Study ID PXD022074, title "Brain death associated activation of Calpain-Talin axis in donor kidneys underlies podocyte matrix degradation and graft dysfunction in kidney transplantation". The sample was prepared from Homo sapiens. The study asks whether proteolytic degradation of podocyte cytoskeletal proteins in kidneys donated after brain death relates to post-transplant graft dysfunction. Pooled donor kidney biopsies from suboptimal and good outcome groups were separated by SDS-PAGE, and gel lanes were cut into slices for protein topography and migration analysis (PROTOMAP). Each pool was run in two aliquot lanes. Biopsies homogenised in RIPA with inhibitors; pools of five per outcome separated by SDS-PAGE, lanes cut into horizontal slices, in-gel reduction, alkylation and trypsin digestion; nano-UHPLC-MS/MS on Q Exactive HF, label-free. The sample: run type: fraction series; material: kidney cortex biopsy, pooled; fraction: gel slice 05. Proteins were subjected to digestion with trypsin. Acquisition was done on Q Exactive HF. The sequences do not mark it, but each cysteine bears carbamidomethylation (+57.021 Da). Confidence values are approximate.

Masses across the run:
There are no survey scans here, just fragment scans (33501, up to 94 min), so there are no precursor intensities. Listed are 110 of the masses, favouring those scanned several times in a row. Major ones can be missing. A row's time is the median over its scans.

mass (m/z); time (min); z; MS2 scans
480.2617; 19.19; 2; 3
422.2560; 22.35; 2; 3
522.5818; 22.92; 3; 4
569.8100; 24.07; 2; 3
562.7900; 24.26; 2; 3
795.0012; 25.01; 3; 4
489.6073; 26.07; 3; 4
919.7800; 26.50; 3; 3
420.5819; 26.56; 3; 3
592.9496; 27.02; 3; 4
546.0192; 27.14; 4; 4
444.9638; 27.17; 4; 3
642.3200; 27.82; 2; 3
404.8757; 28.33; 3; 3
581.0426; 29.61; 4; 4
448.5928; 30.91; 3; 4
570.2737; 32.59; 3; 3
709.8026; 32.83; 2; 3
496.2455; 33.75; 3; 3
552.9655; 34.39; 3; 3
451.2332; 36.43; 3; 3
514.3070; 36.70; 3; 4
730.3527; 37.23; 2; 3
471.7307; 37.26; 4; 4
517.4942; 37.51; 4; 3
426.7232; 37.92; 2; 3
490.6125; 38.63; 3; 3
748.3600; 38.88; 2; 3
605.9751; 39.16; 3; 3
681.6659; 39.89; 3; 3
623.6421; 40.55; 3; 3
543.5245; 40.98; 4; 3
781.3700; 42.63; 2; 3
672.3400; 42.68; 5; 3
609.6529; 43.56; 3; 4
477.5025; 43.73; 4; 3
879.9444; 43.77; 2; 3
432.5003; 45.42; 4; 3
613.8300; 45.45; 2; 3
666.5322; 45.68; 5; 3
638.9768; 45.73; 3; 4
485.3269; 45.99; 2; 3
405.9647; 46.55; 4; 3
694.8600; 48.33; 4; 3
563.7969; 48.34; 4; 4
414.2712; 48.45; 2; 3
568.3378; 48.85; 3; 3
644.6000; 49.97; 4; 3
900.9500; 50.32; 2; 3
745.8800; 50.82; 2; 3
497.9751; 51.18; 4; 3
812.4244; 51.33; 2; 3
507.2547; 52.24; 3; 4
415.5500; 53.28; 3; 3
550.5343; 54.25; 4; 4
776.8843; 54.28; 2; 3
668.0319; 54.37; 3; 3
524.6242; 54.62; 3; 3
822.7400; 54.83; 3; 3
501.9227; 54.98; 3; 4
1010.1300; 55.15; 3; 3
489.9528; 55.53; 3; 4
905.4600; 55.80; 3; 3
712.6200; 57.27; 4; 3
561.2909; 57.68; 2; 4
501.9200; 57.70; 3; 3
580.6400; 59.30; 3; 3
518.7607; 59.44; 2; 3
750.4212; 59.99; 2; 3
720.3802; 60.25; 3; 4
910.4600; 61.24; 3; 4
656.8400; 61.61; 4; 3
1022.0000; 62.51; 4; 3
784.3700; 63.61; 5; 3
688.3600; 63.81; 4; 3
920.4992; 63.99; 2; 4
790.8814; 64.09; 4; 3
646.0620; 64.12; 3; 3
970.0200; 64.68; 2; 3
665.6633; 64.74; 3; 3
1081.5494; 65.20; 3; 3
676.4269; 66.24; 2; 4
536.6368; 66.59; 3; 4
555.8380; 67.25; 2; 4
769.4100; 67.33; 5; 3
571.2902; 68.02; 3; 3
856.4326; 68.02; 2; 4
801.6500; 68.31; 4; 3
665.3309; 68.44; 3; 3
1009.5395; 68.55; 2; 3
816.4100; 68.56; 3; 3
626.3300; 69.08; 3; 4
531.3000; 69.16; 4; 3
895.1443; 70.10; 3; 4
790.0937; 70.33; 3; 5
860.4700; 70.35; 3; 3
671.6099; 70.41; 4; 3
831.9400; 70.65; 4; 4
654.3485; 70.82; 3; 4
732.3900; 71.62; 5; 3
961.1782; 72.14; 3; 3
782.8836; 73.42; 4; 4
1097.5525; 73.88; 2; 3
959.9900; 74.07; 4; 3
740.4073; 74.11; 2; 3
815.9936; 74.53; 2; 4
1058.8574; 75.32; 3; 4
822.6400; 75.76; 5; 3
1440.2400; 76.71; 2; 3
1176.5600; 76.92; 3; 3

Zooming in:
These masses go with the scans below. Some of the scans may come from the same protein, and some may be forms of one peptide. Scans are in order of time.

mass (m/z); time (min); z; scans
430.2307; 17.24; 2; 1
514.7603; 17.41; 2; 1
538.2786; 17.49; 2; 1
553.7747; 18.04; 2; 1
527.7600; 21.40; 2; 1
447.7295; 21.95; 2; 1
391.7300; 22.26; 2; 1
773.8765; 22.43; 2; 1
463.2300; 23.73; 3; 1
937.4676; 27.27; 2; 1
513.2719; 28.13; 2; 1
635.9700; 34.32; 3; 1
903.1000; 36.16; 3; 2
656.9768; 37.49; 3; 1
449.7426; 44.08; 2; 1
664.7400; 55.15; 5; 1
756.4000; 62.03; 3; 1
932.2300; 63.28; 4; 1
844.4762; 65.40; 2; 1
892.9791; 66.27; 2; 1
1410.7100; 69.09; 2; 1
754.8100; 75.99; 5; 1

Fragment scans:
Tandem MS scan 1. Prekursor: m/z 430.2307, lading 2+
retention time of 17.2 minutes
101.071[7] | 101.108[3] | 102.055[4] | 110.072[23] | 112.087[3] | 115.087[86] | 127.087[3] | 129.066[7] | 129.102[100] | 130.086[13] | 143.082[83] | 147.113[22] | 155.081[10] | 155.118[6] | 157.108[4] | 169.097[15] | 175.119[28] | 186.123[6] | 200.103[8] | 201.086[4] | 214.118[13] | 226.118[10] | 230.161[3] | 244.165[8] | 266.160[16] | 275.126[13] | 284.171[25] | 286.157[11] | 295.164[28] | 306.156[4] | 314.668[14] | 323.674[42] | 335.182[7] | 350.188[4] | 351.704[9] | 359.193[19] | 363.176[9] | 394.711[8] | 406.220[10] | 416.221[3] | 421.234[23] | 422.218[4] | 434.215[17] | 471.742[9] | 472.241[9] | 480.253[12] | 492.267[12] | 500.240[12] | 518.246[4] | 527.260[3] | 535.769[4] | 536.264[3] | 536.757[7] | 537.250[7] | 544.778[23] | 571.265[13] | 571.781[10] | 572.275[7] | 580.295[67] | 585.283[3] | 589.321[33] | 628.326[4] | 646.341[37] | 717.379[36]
Top candidate: AAAGPAHHK (99%)
Explained peaks: internal AG-CO 101.071, imm. K 101.108, imm. H 110.072, a2 115.087, internal GP-CO 127.087, internal AG 129.066, y1-H2O 129.102, y1-NH3 130.086, b2 143.082, y1 147.113, internal GP 155.081, internal PA 169.097, a3 186.123, internal AAG 200.103, b3 214.118, internal AGP 226.118, y2-H2O 266.160, internal HH 275.126, y2 284.171, y5++ 295.164, internal PAH 306.156, y6++ 323.674, y7++ 359.193, internal GPAH 363.176, y8++ 394.711, y3 421.234, y4 492.267, y5 589.321, y6 646.341, y7 717.379

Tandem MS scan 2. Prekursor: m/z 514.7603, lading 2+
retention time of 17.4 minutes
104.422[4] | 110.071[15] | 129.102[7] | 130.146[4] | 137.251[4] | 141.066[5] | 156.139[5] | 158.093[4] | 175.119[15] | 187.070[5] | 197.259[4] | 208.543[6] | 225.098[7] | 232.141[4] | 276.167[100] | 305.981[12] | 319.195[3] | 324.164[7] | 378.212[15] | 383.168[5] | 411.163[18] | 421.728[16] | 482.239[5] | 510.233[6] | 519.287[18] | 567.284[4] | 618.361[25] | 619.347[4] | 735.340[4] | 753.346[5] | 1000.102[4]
Top candidate: ADSHVKDTR (99%)
Explained peaks: imm. H 110.071, y1-NH3 158.093, y1 175.119, b2 187.070, internal SH 225.098, y2 276.167, internal SHV 324.164, y6++ 378.212, a4 383.168, b4 411.163, y7++ 421.728, a5 482.239, b5 510.233, y4 519.287, y5 618.361, b7-H2O 735.340, b7 753.346

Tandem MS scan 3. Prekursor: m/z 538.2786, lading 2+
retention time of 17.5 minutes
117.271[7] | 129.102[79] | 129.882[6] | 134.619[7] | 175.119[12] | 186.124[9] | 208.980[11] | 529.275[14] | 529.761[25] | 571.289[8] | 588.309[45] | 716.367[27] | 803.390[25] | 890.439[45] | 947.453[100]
Top candidate: KGSSGAPQTSR (99%)
Explained peaks: y1 175.119, b2 186.124, prec-H2O++ 529.275, prec-NH3++ 529.761, y5-NH3 571.289, y5 588.309, y7 716.367, y8 803.390, y9 890.439, y10 947.453

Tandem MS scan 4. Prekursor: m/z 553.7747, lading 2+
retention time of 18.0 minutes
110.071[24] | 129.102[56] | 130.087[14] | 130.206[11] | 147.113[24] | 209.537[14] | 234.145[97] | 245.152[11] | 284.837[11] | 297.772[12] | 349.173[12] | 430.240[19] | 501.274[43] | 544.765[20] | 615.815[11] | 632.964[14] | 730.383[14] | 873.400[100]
Top candidate: RSSVAQEDSK (99%)
Explained peaks: y1-H2O 129.102, y1-NH3 130.087, y1 147.113, y2 234.145, y3 349.173, b4 430.240, b5 501.274, prec-H2O++ 544.765, b8 873.400

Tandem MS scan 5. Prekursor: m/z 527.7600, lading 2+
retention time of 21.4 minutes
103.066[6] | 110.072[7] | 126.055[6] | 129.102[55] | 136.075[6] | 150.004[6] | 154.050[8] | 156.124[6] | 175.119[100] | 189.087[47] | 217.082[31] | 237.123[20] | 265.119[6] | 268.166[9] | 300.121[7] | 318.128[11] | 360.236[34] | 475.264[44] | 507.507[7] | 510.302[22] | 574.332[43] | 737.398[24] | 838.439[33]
Top candidate: SETYVN[+0.9840]GKR (99%)
Explained peaks: imm. Y 136.075, y1 175.119, a2 189.087, b2 217.082, internal TY-CO 237.123, internal TY 265.119, b3-H2O 300.121, b3 318.128, y3 360.236, y4 475.264, y5 574.332, y6 737.398, y7 838.439

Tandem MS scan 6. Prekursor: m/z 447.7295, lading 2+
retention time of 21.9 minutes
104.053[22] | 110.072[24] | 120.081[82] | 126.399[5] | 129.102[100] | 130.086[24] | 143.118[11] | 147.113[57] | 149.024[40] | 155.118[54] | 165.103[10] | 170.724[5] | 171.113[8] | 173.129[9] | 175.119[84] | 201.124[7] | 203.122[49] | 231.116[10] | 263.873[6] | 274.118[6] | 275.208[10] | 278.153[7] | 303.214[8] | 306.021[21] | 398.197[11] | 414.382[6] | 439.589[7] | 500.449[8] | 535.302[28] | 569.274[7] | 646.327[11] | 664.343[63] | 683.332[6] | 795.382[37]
Top candidate: VMETMKR (99%)
Explained peaks: imm. M 104.053, y1 175.119, a2 203.122, b2 231.116, y2 303.214, y6++ 398.197, y4 535.302, y5 664.343, y6 795.382

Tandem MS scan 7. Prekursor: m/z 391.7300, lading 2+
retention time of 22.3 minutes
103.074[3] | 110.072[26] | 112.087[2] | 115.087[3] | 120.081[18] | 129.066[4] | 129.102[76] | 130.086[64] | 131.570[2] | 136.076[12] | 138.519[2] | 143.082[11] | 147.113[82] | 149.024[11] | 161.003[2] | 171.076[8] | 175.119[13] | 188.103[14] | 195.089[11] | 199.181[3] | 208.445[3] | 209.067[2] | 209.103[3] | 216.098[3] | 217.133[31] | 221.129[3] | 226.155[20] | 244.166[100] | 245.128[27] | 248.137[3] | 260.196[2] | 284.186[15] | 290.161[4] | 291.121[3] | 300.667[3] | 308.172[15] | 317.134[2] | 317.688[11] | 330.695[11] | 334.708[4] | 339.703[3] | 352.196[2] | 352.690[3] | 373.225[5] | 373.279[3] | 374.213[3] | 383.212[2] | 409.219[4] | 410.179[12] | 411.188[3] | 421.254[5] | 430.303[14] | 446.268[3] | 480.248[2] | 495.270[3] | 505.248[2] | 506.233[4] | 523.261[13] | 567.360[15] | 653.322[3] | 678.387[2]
Top candidate: NTHGLIK (99%)
Explained peaks: imm. H 110.072, y1-H2O 129.102, y1-NH3 130.086, y1 147.113, a2 188.103, b2 216.098, y2 260.196, y5++ 284.186, internal HGL 308.172, y6++ 334.708, y3 373.279, prec-NH3++ 383.212, internal THGL 409.219, b4 410.179, internal HGLI 421.254, y4 430.303, a5 495.270, b5-H2O 505.248, b5-NH3 506.233, b5 523.261, y5 567.360

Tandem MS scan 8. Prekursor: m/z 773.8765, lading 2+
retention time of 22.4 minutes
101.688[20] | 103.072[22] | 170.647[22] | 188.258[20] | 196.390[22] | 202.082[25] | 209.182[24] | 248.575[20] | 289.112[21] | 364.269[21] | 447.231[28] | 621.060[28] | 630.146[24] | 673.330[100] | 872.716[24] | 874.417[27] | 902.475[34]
Top candidate: SNSLDQKTPEANSR (90%)
Explained peaks: b2 202.082, b3 289.112, y4 447.231, y6 673.330, b8 874.417, y8 902.475

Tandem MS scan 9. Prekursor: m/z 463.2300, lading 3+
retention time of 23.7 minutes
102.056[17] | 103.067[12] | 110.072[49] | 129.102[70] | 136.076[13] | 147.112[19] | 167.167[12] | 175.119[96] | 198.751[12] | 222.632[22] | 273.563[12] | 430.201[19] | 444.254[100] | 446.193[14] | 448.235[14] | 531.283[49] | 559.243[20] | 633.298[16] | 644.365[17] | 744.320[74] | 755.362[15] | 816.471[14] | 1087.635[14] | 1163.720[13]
Top candidate: no confident match

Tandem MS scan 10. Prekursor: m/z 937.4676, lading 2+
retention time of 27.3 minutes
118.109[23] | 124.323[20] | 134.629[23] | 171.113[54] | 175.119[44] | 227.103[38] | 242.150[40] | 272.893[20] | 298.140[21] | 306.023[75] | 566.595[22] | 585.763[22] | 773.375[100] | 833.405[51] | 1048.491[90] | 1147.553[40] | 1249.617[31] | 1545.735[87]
Top candidate: AVASPEATVSQTDENKAR (90%)
Explained peaks: b2 171.113, y1 175.119, internal PE 227.103, b3 242.150, internal PEA 298.140, y14++ 773.375, y7 833.405, y9 1048.491, y10 1147.553, y14 1545.735

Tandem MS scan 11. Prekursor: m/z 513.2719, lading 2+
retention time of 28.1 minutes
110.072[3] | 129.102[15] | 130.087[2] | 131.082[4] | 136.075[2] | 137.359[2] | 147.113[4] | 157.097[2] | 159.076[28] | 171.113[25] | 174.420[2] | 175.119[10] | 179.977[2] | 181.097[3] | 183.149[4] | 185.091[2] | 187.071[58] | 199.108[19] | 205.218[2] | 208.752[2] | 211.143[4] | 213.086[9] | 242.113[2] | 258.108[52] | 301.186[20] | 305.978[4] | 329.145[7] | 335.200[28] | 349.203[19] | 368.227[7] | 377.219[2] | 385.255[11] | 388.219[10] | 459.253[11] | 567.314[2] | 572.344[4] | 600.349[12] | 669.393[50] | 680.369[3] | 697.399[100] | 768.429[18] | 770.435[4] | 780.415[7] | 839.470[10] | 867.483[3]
Top candidate: DAAAPSQPLR (99%)
Explained peaks: internal PS-CO 157.097, a2 159.076, y1 175.119, internal PL-CO 183.149, internal PS 185.091, b2 187.071, internal PL 211.143, b3 258.108, b4 329.145, y6++ 349.203, y3-NH3 368.227, y3 385.255, y5 600.349, y6-NH3 680.369, y6 697.399, y7 768.429, y8 839.470

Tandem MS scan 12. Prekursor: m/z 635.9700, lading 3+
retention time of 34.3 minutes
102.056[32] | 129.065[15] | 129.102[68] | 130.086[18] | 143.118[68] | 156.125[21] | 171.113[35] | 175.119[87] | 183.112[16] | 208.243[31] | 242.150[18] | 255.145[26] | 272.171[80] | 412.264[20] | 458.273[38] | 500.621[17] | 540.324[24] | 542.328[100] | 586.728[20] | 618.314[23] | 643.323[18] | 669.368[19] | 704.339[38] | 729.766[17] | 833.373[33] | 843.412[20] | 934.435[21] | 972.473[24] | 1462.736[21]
Top candidate: RLAAQESSETEDMSVPR (99%)
Explained peaks: imm. E 102.056, y1 175.119, y2-NH3 255.145, y2 272.171, b4 412.264, y4 458.273, b5 540.324, b6 669.368, y6 704.339, y7 833.373, y8 934.435, b9 972.473

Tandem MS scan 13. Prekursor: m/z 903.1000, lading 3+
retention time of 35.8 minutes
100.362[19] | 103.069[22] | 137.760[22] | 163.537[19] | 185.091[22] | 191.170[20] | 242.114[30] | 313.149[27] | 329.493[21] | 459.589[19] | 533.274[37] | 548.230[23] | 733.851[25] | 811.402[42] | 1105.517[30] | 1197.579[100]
Top candidate: SPGAPSAGEAEARPSPSTTPLPDSSPSR picked at isotope +1 (30%) or SPQEVKP[+15.9949]GEKHYNMAKSYPNEEK picked at isotope +1 (10%) or SPQEVKPGEKHYNM[+15.9949]AKSYPNEEK picked at isotope +1 (5%)
Explained peaks (first sequence): b2 185.091, b3 242.114, b4 313.149, y5 533.274, y22++ 1105.517, y24++ 1197.579

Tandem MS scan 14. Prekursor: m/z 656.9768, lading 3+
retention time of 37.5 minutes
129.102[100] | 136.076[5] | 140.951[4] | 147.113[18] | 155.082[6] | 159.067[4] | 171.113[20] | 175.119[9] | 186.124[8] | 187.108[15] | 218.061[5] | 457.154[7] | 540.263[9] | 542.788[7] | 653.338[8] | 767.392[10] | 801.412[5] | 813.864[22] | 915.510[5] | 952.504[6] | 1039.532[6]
Top candidate: DVKPDEDMSGKNIAMYR (90%)
Explained peaks: imm. Y 136.076, y1 175.119, a2 187.108, internal PDED 457.154, y4 540.263, y5 653.338, y6 767.392, y14++ 813.864, y8 952.504, y9 1039.532

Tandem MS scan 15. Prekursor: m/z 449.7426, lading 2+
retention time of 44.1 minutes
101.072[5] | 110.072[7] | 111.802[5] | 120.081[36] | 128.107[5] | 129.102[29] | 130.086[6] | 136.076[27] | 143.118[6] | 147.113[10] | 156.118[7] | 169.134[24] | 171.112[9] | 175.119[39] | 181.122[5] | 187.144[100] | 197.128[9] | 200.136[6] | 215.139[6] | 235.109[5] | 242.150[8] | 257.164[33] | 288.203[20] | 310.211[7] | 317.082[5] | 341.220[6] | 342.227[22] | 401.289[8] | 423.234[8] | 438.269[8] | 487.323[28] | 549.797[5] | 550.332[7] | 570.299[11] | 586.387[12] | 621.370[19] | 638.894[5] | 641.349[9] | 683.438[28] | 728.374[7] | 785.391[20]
Top candidate: LGSAFTFR (99%)
Explained peaks: imm. F 120.081, a2 143.118, b2 171.112, y1 175.119, y3 423.234, y4 570.299, y5 641.349, y6 728.374, y7 785.391

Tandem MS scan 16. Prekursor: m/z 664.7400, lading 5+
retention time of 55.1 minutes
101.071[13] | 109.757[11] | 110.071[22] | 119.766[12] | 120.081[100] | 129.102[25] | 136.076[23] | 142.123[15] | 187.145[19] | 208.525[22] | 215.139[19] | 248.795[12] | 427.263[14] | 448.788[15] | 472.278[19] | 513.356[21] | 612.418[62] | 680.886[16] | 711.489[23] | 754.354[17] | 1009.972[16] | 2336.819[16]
Top candidate: LTESSVHDFKTEDQEVITTDFGQVVLRPK picked at isotope +1 (45%) or LTESSVHDFKTEDQ[+0.9840]EVITTDFGQVVLRPK (15%)
Explained peaks (first sequence): imm. Q 101.071, imm. H 110.071, imm. F 120.081, y1-H2O 129.102, a2 187.145, b2 215.139, y8++ 448.788, y4 513.356, y5 612.418, y12++ 680.886, y6 711.489

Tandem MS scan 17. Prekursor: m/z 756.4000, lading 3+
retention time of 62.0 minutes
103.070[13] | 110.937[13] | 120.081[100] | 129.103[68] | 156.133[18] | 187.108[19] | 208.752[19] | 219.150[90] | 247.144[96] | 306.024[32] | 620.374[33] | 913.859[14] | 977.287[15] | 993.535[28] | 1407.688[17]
Top candidate: VFVSVLDVNDNAPEFPFKTK picked at isotope +1 (60%)
Explained peaks: imm. F 120.081, y1-H2O 129.103, internal VS 187.108, a2 219.150, b2 247.144, y5 620.374, y8 993.535, y12 1407.688

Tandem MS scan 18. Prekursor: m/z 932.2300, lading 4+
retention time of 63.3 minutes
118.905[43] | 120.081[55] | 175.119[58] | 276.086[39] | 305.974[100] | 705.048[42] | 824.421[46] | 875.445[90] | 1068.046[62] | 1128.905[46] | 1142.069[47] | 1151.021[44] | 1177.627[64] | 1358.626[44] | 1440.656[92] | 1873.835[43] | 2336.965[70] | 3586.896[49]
Top candidate: IPAGAVSVFLGDTDVFGAASVPSMKEPQKPEQPTPR picked at isotope +2 (60%)
Explained peaks: imm. F 120.081, y1 175.119, y7 824.421, y15++ 875.445, y20++ 1068.046, y10 1177.627

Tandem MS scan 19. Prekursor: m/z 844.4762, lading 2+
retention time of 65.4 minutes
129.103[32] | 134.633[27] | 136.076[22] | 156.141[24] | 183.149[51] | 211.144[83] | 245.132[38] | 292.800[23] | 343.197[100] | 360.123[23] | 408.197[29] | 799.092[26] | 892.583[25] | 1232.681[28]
Top candidate: MIYLQVQKLDIPLN (90%)
Explained peaks: imm. Y 136.076, internal IP-CO 183.149, internal IP 211.144, b2 245.132, y3 343.197, b3 408.197, b10 1232.681

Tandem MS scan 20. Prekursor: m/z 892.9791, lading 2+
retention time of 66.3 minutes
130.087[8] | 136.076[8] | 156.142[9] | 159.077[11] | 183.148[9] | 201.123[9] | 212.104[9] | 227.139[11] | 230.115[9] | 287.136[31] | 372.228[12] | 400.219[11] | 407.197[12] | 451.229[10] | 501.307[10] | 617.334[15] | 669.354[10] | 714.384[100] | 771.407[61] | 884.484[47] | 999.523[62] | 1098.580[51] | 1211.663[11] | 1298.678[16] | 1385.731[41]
Top candidate: SAAGLSSLVDLGPPLMEK (99%)
Explained peaks: y1-NH3 130.087, b2 159.077, internal LS 201.123, b3-H2O 212.104, b3 230.115, b4 287.136, b5 400.219, y3 407.197, y5 617.334, b8-H2O 669.354, y6 714.384, y7 771.407, y8 884.484, y9 999.523, y10 1098.580, y11 1211.663, y12 1298.678, y13 1385.731

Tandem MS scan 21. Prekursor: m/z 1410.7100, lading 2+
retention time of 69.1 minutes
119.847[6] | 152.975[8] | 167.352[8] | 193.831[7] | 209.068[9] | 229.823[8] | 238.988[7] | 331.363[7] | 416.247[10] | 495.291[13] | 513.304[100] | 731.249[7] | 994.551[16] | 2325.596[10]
Top candidate: VSLLFEDDVDSGGSLFGSPPTSVPPATK picked at isotope +1 (60%)
Explained peaks: y4 416.247, y5-H2O 495.291, y5 513.304, y10 994.551

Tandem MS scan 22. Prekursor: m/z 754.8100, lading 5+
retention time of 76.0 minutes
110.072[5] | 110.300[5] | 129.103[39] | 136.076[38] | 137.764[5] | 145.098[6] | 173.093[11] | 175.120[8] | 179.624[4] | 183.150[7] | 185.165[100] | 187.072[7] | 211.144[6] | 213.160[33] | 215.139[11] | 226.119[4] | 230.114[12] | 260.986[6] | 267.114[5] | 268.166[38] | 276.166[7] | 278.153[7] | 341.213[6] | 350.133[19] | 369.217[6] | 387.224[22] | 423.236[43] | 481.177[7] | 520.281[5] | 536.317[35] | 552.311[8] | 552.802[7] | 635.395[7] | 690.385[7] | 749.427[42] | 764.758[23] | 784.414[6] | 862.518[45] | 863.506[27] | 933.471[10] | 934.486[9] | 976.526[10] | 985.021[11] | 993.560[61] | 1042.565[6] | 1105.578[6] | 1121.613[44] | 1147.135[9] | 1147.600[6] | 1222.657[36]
Top candidate: LVADYMAEKLNLDPLITHTLNLDKINEAVELMK picked at isotope +2 (75%) or LVADYMAEKLN[+0.9840]LDPLITHTLNLDKINEAVELMK picked at isotope +1 (10%)
Explained peaks (first sequence): imm. H 110.072, y1-H2O 129.103, imm. Y 136.076, a2 185.165, b2 213.160, y2 278.153, internal ADY 350.133, internal ADYM 481.177, y4 520.281, y6 690.385, y20+++ 764.758, y8 933.471, y17++ 985.021

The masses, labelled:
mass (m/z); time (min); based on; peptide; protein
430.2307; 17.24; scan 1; AAAGPAHHK; PLEKHG3
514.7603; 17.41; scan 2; ADSHVKDTR; KIAA1217
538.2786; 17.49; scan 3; KGSSGAPQTSR; KIAA1217
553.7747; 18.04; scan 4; RSSVAQEDSK; PLEKHG3
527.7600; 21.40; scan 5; SETYVN[+0.9840]GKR; KIF1B
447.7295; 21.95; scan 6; VMETMKR; KIAA1217
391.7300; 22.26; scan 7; NTHGLIK; FOCAD
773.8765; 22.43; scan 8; SNSLDQKTPEANSR; KIF1B
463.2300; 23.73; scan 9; no label; -
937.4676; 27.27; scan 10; AVASPEATVSQTDENKAR; WASHC2A (or a close relative)
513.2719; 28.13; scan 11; DAAAPSQPLR; CDHR5
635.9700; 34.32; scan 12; RLAAQESSETEDMSVPR; WASHC2A
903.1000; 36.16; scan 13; SPGAPSAGEAEARPSPSTTPLPDSSPSR picked at isotope +1 (only a guess); -
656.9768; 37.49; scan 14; DVKPDEDMSGKNIAMYR; KIAA1217
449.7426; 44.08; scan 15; LGSAFTFR; KIF1B
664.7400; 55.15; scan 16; LTESSVHDFKTEDQEVITTDFGQVVLRPK picked at isotope +1 (only a guess); KIAA1217, if the peptide is right
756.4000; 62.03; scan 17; VFVSVLDVNDNAPEFPFKTK picked at isotope +1 (uncertain); CDHR5, if the peptide is right
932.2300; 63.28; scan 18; IPAGAVSVFLGDTDVFGAASVPSMKEPQKPEQPTPR picked at isotope +2 (uncertain); WASHC2A, if the peptide is right
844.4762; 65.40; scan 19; MIYLQVQKLDIPLN; SLC22A2
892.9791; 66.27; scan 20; SAAGLSSLVDLGPPLMEK; KIAA1217
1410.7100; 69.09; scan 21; VSLLFEDDVDSGGSLFGSPPTSVPPATK picked at isotope +1 (uncertain); WASHC2A (or a close relative), if the peptide is right
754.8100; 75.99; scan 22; LVADYMAEKLNLDPLITHTLNLDKINEAVELMK picked at isotope +2 (uncertain); ADH6

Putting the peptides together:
- Scans 1 and 4: 2 peptides of Pleckstrin homology domain-containing family G member 3 (PLEKHG3, A1L390). These scans cover residues 82-90 and 616-625 of its 1219 residues.
- Scans 2, 3, 6, 14 and 20: 5 peptides of Sickle tail protein homolog (KIAA1217, Q5T5P2). These scans cover residues 372-388, 526-543, 689-695, 1159-1167 and 1737-1747 of its 1943 residues. Scan 16 may belong here too.
- Scans 5, 8 and 15: 3 peptides of Kinesin-like protein KIF1B (KIF1B, O60333). These scans cover residues 603-611, 1113-1120 and 1643-1656 of its 1816 residues.
- Scans 10 and 12: 2 peptides of WASH complex subunit 2A (WASHC2A, Q641Q2). These scans cover residues 495-512 and 1047-1063 of its 1341 residues. 1 of the peptides could also come from a close relative. Scans 18 and 21 may belong here too.